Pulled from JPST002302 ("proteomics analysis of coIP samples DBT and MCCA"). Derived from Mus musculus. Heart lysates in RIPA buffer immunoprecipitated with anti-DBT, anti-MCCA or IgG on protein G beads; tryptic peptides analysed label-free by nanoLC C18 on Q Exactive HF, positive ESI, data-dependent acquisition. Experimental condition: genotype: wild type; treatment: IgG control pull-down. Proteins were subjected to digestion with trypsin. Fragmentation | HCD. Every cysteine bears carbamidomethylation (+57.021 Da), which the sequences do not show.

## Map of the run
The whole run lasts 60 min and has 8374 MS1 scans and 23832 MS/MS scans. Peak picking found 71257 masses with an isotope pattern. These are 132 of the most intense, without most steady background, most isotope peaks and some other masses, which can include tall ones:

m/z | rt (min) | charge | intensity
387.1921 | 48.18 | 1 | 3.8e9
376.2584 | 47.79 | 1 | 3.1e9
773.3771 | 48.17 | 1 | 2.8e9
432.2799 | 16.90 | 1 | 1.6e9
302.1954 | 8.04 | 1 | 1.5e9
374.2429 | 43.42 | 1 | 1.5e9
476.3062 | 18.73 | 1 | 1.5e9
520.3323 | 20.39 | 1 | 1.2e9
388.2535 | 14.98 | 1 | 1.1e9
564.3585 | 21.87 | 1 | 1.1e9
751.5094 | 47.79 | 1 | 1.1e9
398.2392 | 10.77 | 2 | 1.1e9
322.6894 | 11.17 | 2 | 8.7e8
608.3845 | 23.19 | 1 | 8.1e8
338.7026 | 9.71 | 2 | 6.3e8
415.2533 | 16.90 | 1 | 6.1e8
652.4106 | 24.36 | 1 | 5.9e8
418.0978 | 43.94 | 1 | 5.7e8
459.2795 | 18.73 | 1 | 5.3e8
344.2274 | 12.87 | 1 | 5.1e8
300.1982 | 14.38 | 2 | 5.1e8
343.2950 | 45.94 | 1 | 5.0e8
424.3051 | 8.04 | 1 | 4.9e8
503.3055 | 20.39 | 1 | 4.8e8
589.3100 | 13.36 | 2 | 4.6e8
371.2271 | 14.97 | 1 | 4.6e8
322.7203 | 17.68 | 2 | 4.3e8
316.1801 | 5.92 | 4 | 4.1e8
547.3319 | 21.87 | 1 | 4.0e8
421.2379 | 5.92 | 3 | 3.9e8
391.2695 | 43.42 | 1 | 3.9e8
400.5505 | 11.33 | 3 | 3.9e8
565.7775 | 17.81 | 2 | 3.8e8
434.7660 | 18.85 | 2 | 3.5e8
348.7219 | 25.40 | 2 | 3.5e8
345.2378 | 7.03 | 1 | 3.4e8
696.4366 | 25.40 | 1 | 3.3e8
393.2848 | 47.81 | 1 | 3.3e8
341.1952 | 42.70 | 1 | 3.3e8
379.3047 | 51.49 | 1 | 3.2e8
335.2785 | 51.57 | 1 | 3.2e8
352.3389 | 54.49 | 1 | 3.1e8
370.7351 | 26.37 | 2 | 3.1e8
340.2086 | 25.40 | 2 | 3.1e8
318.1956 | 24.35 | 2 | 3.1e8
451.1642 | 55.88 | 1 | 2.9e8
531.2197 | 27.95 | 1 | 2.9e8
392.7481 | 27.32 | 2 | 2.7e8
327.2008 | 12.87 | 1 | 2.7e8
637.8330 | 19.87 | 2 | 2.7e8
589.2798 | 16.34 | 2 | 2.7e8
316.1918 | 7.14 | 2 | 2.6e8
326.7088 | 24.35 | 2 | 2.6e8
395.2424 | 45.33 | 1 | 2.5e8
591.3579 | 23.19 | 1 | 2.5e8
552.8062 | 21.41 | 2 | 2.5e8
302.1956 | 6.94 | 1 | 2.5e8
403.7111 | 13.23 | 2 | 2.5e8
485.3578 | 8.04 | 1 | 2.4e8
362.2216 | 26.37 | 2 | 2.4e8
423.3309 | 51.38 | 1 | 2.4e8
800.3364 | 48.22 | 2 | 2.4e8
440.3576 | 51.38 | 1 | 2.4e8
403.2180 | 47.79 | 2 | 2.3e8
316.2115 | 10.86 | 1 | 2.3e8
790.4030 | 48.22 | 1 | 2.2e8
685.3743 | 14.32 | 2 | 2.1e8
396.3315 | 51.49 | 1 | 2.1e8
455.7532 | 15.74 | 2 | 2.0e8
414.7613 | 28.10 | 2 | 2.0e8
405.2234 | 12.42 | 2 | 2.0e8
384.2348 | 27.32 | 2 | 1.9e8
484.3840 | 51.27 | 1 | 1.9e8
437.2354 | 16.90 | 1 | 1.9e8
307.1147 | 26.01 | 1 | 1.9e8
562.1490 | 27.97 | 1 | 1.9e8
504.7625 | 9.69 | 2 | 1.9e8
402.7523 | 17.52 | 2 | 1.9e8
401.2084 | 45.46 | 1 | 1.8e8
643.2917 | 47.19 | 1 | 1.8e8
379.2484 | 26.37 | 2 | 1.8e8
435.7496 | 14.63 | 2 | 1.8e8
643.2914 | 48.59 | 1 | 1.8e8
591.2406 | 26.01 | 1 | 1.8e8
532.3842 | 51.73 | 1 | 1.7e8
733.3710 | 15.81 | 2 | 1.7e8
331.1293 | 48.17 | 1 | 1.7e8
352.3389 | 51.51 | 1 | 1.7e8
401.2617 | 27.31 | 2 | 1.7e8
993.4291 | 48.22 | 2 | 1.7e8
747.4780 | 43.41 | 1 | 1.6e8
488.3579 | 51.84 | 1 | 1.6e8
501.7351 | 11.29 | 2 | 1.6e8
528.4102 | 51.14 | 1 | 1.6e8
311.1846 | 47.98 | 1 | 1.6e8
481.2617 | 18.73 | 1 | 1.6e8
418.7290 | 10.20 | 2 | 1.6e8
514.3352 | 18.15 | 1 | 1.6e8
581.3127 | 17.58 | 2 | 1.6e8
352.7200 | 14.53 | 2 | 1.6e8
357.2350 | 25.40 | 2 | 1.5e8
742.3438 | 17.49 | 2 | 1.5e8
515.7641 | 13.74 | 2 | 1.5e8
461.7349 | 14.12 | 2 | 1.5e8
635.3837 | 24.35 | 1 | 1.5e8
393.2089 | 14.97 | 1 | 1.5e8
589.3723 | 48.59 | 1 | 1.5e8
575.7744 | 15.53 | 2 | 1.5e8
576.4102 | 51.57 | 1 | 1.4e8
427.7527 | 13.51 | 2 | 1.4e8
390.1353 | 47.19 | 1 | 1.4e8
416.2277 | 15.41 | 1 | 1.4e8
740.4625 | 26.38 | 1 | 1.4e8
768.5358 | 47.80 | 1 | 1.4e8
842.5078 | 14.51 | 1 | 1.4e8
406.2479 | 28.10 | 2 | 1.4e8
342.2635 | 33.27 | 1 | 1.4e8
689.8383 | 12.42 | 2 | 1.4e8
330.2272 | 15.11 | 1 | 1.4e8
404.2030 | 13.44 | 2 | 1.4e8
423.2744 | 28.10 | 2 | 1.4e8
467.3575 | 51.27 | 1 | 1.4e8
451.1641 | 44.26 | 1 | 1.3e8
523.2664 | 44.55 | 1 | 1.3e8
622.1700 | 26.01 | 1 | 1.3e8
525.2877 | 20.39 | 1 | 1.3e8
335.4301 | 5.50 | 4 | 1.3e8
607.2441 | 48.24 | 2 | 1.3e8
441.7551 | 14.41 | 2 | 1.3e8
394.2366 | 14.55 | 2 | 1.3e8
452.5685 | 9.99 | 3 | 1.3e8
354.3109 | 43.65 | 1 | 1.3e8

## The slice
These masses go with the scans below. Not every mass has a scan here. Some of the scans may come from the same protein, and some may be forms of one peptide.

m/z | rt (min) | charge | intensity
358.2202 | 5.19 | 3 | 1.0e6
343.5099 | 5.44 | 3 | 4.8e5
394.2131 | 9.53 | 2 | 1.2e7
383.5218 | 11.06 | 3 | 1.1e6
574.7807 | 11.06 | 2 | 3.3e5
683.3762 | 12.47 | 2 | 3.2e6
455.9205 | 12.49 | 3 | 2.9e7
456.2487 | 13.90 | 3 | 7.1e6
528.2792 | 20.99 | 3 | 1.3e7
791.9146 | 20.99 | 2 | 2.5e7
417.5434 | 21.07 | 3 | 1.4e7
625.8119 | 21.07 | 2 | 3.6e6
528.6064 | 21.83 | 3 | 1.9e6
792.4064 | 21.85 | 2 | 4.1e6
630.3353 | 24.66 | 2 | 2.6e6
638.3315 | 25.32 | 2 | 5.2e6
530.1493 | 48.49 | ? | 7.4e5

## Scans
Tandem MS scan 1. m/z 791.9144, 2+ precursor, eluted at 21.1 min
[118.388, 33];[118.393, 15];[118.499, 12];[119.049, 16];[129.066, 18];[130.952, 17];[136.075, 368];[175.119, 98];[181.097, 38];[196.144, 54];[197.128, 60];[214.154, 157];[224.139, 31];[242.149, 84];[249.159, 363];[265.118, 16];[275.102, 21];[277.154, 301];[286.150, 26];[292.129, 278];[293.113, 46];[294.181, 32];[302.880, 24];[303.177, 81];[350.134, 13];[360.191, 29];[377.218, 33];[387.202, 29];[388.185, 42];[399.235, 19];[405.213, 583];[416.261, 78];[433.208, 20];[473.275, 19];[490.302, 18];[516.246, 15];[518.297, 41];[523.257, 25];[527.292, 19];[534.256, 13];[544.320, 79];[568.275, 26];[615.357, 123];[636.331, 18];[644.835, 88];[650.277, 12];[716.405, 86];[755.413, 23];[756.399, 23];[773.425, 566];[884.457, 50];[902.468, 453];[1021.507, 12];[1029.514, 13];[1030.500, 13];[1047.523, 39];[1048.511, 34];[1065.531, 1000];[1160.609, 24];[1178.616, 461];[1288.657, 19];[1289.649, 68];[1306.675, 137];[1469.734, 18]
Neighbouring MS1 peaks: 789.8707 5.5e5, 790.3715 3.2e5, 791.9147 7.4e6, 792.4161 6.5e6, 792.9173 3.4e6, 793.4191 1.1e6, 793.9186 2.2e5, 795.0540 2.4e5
Peptide: IYQIYEGTAQIQR (prob. 99%)
Source protein: Medium-chain specific acyl-CoA dehydrogenase, mitochondrial (Acadm, P45952)
Peaks accounted for:
ion	m/z
y1	175.119
y2	303.177
y3	416.261
y4	544.320
y5	615.357
y6	716.405
y7	773.425
y8	902.468
y9	1065.531
y10	1178.616
y11	1306.675
y12	1469.734
b2	277.154
b3	405.213
b4	518.297
y2-NH3	286.150
y3-NH3	399.235
y4-NH3	527.292
y7-H2O	755.413
y7-NH3	756.399
y8-H2O	884.457
y9-H2O	1047.523
y9-NH3	1048.511
y10-H2O	1160.609
y11-H2O	1288.657
y11-NH3	1289.649
y11-H2O++	644.835
b3-H2O	387.202
b3-NH3	388.185
b9-H2O	1021.507
a2	249.159
a3	377.218
a4	490.302
internal-QI-CO	214.154
internal-QI	242.149
internal-YE-CO	265.118
internal-YE-H2O	275.102
internal-YQ	292.129
internal-YE	293.113
internal-YEG	350.134
internal-QIYE	534.256
internal-YQIY	568.275
immonium Y	136.075

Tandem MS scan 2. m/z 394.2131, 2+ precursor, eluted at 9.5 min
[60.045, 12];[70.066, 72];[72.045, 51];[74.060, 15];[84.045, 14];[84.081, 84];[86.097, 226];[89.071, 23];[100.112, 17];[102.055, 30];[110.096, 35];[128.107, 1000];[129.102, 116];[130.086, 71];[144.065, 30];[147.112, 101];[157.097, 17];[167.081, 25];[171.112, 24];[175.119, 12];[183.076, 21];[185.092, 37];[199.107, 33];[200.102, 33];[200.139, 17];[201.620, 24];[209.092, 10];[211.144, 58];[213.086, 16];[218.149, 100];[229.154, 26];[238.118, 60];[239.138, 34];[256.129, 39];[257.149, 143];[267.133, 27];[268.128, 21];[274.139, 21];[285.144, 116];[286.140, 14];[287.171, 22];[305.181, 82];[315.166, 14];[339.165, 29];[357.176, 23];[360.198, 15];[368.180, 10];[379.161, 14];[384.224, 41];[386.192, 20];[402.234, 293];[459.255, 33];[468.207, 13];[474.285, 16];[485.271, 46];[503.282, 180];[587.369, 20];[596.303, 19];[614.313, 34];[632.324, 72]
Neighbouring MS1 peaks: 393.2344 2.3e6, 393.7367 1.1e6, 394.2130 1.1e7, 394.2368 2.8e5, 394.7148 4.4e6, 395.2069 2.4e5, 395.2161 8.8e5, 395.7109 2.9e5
Peptide: [Acetyl]-LETPSAK (prob. 85%)
Source protein: Long-chain specific acyl-CoA dehydrogenase, mitochondrial (Acadl, P51174)
Peaks accounted for:
ion	m/z
y1	147.112
y2	218.149
y3	305.181
y4	402.234
y4++	201.620
y5	503.282
y6	632.324
b2	285.144
b3	386.192
y1-H2O	129.102
y1-NH3	130.086
y2-H2O	200.139
y3-H2O	287.171
y4-H2O	384.224
y5-H2O	485.271
y6-H2O	614.313
b2-H2O	267.133
b3-H2O	368.180
a1	128.107
a2	257.149
internal-PS-CO	157.097
internal-PS-H2O	167.081
internal-TP-CO	171.112
internal-PS	185.092
internal-TP	199.107
internal-PSA-H2O	238.118
internal-PSA	256.129
internal-TPS-H2O	268.128
internal-TPS	286.140
internal-TPSA	357.176
immonium S	60.045
immonium P	70.066
immonium T	74.060
immonium E-H2O	84.045
immonium K-NH3	84.081
immonium L/I	86.097
immonium E	102.055

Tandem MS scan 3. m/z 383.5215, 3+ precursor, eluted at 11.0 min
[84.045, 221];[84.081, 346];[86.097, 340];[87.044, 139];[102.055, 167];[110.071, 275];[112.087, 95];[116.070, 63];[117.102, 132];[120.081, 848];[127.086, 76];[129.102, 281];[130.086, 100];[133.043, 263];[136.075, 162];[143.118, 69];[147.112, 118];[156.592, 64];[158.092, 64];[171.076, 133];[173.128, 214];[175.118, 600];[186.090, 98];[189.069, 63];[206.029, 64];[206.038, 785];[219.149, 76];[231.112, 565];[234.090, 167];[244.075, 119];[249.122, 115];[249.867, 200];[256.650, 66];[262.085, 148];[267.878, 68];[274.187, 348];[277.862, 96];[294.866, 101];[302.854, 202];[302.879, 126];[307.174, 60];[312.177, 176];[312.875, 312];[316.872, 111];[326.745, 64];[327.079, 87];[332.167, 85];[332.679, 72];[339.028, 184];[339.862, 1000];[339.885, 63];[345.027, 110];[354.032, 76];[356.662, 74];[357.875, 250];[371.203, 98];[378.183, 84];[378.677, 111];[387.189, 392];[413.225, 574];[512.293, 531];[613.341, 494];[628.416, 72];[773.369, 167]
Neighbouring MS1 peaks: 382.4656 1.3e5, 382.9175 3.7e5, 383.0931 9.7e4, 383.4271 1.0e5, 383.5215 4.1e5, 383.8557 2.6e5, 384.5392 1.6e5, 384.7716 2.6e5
Peptide: EFVCTVTHR (prob. 99%)
Source protein: Immunoglobulin heavy constant mu (Ighm, P01872)
Peaks accounted for:
ion	m/z
y1	175.118
y2	312.177
y2++	156.592
y3	413.225
y4	512.293
y4++	256.650
y5	613.341
y5++	307.174
y6	773.369
y6++	387.189
y1-NH3	158.092
y6-H2O++	378.183
y6-NH3++	378.677
a1	102.055
a2	249.122
immonium E-H2O	84.045
immonium H	110.071
immonium R-NH3	112.087
immonium F	120.081
immonium C(cam)	133.043

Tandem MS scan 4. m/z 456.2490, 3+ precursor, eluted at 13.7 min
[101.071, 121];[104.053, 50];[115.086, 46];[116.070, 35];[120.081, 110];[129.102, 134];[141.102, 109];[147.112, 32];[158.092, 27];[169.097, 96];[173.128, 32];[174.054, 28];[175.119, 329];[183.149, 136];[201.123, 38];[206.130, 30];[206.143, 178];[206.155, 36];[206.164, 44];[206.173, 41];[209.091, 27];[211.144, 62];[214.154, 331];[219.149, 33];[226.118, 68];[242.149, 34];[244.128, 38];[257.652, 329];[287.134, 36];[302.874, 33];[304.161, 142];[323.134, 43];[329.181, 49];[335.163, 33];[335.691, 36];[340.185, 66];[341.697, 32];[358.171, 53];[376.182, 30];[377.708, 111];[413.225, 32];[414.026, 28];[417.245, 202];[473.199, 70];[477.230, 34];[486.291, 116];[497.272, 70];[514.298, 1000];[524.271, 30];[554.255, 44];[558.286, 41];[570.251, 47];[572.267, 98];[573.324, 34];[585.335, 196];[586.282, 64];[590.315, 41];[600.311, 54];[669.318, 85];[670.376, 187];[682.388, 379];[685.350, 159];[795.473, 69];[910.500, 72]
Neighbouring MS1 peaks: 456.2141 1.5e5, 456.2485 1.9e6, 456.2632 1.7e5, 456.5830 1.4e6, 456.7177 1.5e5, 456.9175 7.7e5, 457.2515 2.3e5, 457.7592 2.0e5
Peptide: VN[Deamidated]NKDLPAPIER (prob. 60%); else VNN[Deamidated]KDLPAPIER (prob. 35%)
Too few site-determining ions to place the modification firmly.
Source protein: Immunoglobulin heavy constant gamma 2A (Ighg2a, P01865) (or a close relative)
Peaks accounted for, assuming the first:
ion	m/z
y1	175.119
y2	304.161
y3	417.245
y4	514.298
y4++	257.652
y5	585.335
y6	682.388
y6++	341.697
y7	795.473
y8	910.500
b5	572.267
b6	685.350
y1-NH3	158.092
y2-NH3	287.134
y4-NH3	497.272
b5-H2O	554.255
internal-PA-CO	141.102
internal-PA	169.097
internal-LP-CO	183.149
internal-LP	211.144
internal-KD	244.128
internal-PIE	340.185
internal-N[Deamidated]NK	358.171
internal-N[Deamidated]NKD	473.199

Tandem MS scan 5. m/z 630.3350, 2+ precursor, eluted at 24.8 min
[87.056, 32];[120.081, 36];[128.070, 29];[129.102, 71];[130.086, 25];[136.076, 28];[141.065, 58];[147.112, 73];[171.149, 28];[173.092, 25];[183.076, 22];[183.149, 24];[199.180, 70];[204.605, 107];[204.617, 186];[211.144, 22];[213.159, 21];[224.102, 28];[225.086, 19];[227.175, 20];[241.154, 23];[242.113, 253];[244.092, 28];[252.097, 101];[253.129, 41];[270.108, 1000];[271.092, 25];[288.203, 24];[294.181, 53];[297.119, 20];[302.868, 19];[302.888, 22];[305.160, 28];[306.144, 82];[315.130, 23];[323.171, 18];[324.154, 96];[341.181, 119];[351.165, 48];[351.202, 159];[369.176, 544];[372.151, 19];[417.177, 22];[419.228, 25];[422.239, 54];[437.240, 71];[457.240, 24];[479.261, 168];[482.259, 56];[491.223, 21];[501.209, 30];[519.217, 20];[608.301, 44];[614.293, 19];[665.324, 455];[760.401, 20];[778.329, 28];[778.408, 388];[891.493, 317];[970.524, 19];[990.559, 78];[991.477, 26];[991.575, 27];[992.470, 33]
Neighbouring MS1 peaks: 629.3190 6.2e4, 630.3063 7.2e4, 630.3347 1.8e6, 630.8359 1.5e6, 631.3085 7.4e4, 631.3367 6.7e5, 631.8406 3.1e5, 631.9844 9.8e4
Peptide: [Delta:H(2)C(2)]-ENVLIGEGAGFK (prob. 90%)
Source protein: Medium-chain specific acyl-CoA dehydrogenase, mitochondrial (Acadm, P45952)
Peaks accounted for:
ion	m/z
y1	147.112
y2	294.181
y3	351.202
y4	422.239
y5	479.261
y6	608.301
y7	665.324
y8	778.408
y9	891.493
y10	990.559
b2	270.108
b3	369.176
b4	482.259
y1-H2O	129.102
y1-NH3	130.086
y8-H2O	760.401
y9-H2O++	437.240
b2-H2O	252.097
b3-H2O	351.165
a1	128.070
a2	242.113
a3	341.181
internal-LI-CO	199.180
internal-VL	213.159
internal-LI	227.175
internal-GEG	244.092
internal-GEGA	315.130
immonium N	87.056
immonium F	120.081

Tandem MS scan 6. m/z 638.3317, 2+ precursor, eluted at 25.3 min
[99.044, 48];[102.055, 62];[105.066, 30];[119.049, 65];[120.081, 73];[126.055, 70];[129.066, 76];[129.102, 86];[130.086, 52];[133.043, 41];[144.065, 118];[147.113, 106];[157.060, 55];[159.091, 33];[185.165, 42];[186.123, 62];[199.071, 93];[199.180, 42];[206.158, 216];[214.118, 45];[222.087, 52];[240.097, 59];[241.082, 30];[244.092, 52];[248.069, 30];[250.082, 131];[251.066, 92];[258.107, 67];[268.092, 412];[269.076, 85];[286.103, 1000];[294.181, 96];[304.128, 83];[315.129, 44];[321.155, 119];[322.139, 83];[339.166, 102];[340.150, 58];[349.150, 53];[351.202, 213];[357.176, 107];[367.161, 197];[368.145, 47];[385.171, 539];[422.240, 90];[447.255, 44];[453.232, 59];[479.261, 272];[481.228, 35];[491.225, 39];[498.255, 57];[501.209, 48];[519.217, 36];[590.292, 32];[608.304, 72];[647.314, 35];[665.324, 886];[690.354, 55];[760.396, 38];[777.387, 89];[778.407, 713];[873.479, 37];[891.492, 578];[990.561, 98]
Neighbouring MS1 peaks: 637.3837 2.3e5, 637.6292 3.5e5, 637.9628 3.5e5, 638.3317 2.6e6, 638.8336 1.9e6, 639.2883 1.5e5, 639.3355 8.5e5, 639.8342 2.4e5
Against scan 5, the neutral mass is about 15.99 Da heavier. Recurring here: scan 5's y3, y4, y5, y6, y7, y8, y9 and y10. Shifted by that mass: scan 5's b2 to 286.103, b3 to 385.171, b4 to 498.255.
Peptide: [Acetyl]-ENVLIGEGAGFK (prob. 75%)
Source protein: Medium-chain specific acyl-CoA dehydrogenase, mitochondrial (Acadm, P45952), if the peptide is right
Peaks accounted for:
ion	m/z
y1	147.113
y2	294.181
y3	351.202
y4	422.240
y5	479.261
y6	608.304
y7	665.324
y8	778.407
y9	891.492
y10	990.561
b2	286.103
b3	385.171
b4	498.255
y1-H2O	129.102
y1-NH3	130.086
y6-H2O	590.292
y7-H2O	647.314
y8-H2O	760.396
y9-H2O	873.479
b2-H2O	268.092
b2-NH3	269.076
b3-H2O	367.161
b3-NH3	368.145
b4-NH3	481.228
a1	144.065
a2	258.107
a3	357.176
internal-GA	129.066
internal-NV-CO	186.123
internal-NV	214.118
internal-GEG	244.092
internal-GEGA	315.129
immonium E	102.055
immonium F	120.081

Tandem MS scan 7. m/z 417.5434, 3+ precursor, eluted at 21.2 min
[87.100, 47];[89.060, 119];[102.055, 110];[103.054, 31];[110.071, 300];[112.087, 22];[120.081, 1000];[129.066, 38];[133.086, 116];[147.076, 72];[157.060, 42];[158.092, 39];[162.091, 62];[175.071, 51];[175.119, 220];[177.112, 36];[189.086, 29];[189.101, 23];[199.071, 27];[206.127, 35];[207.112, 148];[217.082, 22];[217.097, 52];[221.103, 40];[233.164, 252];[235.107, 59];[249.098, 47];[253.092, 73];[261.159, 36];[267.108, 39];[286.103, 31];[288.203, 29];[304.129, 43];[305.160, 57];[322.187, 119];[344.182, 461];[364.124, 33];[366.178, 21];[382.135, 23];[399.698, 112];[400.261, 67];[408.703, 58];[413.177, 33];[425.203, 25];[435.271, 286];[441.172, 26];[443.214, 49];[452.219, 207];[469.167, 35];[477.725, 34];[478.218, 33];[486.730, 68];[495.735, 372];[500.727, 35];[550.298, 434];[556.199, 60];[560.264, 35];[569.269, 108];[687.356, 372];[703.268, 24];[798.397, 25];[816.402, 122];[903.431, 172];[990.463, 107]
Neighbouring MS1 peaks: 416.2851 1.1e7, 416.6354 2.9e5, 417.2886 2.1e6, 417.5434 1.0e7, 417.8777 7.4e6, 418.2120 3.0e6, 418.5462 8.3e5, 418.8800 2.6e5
Peptide: IFSSEHDIFR (prob. 99%)
Source protein: Long-chain specific acyl-CoA dehydrogenase, mitochondrial (Acadl, P51174)
Peaks accounted for:
ion	m/z
y1	175.119
y2	322.187
y3	435.271
y4	550.298
y5	687.356
y5++	344.182
y6	816.402
y6++	408.703
y7	903.431
y7++	452.219
y8	990.463
y8++	495.735
y9++	569.269
b2	261.159
y1-NH3	158.092
y2-NH3	305.160
y6-H2O++	399.698
y7-H2O++	443.214
y8-H2O++	486.730
y9-H2O++	560.264
a2	233.164
internal-SS-CO	147.076
internal-SS-H2O	157.060
internal-SS	175.071
internal-SE-CO	189.086
internal-SE-H2O	199.071
internal-FS-CO	207.112
internal-SE	217.082
internal-FS-H2O	217.097
internal-FS	235.107
internal-EH-H2O	249.098
internal-HD	253.092
internal-EH	267.108
internal-EHD-H2O	364.124
internal-HDI	366.178
internal-EHD	382.135
internal-SSEH	441.172
internal-SEHD	469.167
immonium E	102.055
immonium H	110.071
immonium R-NH3	112.087
immonium F	120.081

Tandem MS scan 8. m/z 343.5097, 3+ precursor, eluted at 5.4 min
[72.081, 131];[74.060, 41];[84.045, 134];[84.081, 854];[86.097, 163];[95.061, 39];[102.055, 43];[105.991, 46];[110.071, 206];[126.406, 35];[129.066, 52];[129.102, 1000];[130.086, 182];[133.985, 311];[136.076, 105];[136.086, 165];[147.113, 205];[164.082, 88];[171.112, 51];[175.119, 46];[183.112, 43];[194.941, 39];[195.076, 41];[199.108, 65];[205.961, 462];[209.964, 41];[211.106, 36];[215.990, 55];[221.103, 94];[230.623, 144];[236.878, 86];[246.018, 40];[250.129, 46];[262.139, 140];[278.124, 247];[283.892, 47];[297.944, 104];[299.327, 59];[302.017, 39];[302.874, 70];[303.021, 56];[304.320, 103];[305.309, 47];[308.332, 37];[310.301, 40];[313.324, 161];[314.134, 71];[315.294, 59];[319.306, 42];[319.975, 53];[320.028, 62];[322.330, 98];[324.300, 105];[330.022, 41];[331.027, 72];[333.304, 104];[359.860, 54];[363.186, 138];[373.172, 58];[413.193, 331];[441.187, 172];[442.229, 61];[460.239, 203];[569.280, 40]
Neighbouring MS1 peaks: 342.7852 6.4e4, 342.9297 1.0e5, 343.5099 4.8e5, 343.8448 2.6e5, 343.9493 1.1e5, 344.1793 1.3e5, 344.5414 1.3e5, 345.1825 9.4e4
Peptide: [Delta:H(2)C(2)]-HGGYKPTDK (prob. 90%)
Source protein: Creatine kinase M-type (Ckm, P07310)
Peaks accounted for:
ion	m/z
y1	147.113
y1++	74.060
y2	262.139
y3	363.186
y4	460.239
y4++	230.623
b1	164.082
b2	221.103
b3	278.124
b4	441.187
b5	569.280
y1-H2O	129.102
y1-NH3	130.086
y4-H2O	442.229
a1	136.086
a3	250.129
a4	413.193
internal-PTD	314.134
immonium K-NH3	84.081
immonium H	110.071
immonium Y	136.076

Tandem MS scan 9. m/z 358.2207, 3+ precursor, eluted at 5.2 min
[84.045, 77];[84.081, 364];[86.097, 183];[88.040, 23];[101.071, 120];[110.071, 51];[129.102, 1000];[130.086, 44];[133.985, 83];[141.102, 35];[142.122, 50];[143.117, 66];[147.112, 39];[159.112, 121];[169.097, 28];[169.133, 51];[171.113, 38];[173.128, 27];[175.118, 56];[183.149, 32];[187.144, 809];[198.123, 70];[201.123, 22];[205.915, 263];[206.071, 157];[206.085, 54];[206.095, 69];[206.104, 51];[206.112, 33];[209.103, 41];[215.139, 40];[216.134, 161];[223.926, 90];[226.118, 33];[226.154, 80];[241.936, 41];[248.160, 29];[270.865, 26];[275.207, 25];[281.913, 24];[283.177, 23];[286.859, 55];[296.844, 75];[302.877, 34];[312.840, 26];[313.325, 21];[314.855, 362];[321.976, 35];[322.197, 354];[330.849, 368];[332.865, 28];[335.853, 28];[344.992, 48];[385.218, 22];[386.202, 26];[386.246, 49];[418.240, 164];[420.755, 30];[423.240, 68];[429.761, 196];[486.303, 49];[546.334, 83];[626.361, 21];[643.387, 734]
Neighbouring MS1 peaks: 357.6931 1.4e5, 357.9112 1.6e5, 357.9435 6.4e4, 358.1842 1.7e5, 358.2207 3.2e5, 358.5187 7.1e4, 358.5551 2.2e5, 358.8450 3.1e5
Peptide: TISKPKGSVR (prob. 99%)
Source protein: Immunoglobulin heavy constant gamma 2A (Ighg2a, P01865) (or a close relative)
Peaks accounted for:
ion	m/z
y1	175.118
y4	418.240
y5	546.334
y6	643.387
y6++	322.197
y7++	386.246
y8++	429.761
y9++	486.303
b2	215.139
y6-NH3	626.361
y8-H2O++	420.755
a2	187.144
internal-PKG	283.177
immonium K-NH3	84.081
immonium L/I	86.097

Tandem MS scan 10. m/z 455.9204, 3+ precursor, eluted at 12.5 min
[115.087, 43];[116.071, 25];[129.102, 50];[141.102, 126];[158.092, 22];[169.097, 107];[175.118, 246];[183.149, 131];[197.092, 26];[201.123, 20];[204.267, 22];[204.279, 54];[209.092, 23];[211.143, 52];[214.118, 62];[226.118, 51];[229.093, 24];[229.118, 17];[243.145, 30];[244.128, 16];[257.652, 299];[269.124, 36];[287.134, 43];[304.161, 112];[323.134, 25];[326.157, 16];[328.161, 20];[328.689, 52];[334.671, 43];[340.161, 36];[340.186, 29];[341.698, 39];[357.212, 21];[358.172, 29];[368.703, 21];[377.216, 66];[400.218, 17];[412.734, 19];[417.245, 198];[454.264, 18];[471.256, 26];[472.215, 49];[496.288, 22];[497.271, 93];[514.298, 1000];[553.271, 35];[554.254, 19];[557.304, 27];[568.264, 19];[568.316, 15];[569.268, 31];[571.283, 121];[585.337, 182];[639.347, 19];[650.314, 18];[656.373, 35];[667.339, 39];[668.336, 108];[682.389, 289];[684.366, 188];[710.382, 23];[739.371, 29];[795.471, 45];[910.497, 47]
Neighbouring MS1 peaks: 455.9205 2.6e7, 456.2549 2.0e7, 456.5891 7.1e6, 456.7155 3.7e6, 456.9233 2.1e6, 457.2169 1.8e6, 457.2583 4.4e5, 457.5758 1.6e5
Peptide: VNNKDLPAPIER (prob. 99%)
Source protein: Immunoglobulin heavy constant gamma 2A (Ighg2a, P01865) (or a close relative)
Peaks accounted for:
ion	m/z
y1	175.118
y2	304.161
y3	417.245
y4	514.298
y4++	257.652
y5	585.337
y6	682.389
y6++	341.698
y7	795.471
y8	910.497
b2	214.118
b3	328.161
b5	571.283
b6	684.366
y1-NH3	158.092
y2-NH3	287.134
y3-NH3	400.218
y4-H2O	496.288
y4-NH3	497.271
b2-NH3	197.092
b5-H2O	553.271
b5-NH3	554.254
b6-NH3	667.339
a6	656.373
internal-PA-CO	141.102
internal-PA	169.097
internal-LP-CO	183.149
internal-DL-CO	201.123
internal-LP	211.143
internal-NN	229.093
internal-DL	229.118
internal-NK	243.145
internal-KD	244.128
internal-PIE	340.186
internal-KDL	357.212
internal-NKD	358.172
internal-KDLP	454.264
internal-NKDL	471.256
internal-NNKD	472.215

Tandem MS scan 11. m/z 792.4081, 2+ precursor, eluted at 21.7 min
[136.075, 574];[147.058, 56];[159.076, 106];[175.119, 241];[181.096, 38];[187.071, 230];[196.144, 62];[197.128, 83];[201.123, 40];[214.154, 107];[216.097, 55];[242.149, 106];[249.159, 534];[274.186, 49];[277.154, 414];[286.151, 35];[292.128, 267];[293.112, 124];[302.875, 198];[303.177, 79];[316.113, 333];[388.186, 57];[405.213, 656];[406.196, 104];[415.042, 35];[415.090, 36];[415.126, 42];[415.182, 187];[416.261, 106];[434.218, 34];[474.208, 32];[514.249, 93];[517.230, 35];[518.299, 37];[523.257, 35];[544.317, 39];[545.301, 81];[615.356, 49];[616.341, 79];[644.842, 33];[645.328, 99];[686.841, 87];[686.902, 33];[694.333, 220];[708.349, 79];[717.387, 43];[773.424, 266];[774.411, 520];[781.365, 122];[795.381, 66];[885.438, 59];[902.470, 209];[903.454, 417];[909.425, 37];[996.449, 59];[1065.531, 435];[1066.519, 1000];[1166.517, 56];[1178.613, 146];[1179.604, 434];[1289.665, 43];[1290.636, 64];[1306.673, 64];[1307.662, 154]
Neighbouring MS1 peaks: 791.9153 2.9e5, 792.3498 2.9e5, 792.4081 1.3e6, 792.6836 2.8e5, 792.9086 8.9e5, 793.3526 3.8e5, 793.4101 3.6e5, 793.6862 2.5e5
Relative to scan 1, this peptide measures about 0.99 Da heavier. Recurring here: that scan's b2, b3, b4, y1, y2 and y3. Shifted by that mass: scan 1's y4 to 545.301, y5 to 616.341, y6 to 717.387, y7 to 774.411, y8 to 903.454.
Peptide: IYQIYEGTAQ[Deamidated]IQR (prob. 98%)
Source protein: Medium-chain specific acyl-CoA dehydrogenase, mitochondrial (Acadm, P45952)
Peaks accounted for:
ion	m/z
y1	175.119
y2	303.177
y3	416.261
y4	545.301
y5	616.341
y6	717.387
y7	774.411
y8	903.454
y9	1066.519
y10	1179.604
y11	1307.662
b2	277.154
b3	405.213
b4	518.299
y2-NH3	286.151
y8-H2O	885.438
y11-NH3	1290.636
y11-H2O++	645.328
b3-NH3	388.186
a2	249.159
internal-GT	159.076
internal-EG	187.071
internal-QI-CO	214.154
internal-QI	242.149
internal-YQ	292.128
internal-YE	293.112
internal-IYE	406.196
immonium Y	136.075

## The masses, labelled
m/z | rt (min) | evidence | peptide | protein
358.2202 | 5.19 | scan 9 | TISKPKGSVR | Ighg2a (or a close relative)
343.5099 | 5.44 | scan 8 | [Delta:H(2)C(2)]-HGGYKPTDK | Ckm
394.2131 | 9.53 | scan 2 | [Acetyl]-LETPSAK | Acadl
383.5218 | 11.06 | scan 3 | EFVCTVTHR | Ighm
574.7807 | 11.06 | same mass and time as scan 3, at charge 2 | EFVCTVTHR | Ighm
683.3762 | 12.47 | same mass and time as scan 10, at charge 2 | VNNKDLPAPIER | Ighg2a (or a close relative)
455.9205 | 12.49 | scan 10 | VNNKDLPAPIER | Ighg2a (or a close relative)
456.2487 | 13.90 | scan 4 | VN[Deamidated]NKDLPAPIER (site uncertain) | Ighg2a (or a close relative)
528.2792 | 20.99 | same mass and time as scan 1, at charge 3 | IYQIYEGTAQIQR | Acadm
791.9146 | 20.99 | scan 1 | IYQIYEGTAQIQR | Acadm
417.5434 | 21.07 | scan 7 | IFSSEHDIFR | Acadl
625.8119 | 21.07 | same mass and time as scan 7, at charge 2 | IFSSEHDIFR | Acadl
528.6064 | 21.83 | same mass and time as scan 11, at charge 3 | IYQIYEGTAQ[Deamidated]IQR | Acadm
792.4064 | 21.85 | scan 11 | IYQIYEGTAQ[Deamidated]IQR | Acadm
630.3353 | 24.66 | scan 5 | [Delta:H(2)C(2)]-ENVLIGEGAGFK | Acadm
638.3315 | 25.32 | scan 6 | [Acetyl]-ENVLIGEGAGFK (uncertain) | Acadm, if the peptide is right
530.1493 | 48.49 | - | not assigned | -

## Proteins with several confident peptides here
- Scans 1, 5 and 11: 2 peptides of Medium-chain specific acyl-CoA dehydrogenase, mitochondrial (Acadm, P45952). These scans cover residues 260-271 and 396-408 of its 421 residues. Scan 6 may belong here too.
- Scans 2 and 7: 2 peptides of Long-chain specific acyl-CoA dehydrogenase, mitochondrial (Acadl, P51174). These scans cover residues 36-42 and 52-61 of its 430 residues.
- Scans 4, 9 and 10: 2 peptides of Immunoglobulin heavy constant gamma 2A (Ighg2a, P01865). These scans cover residues 205-226 of its 398 residues. Each could also come from a close relative.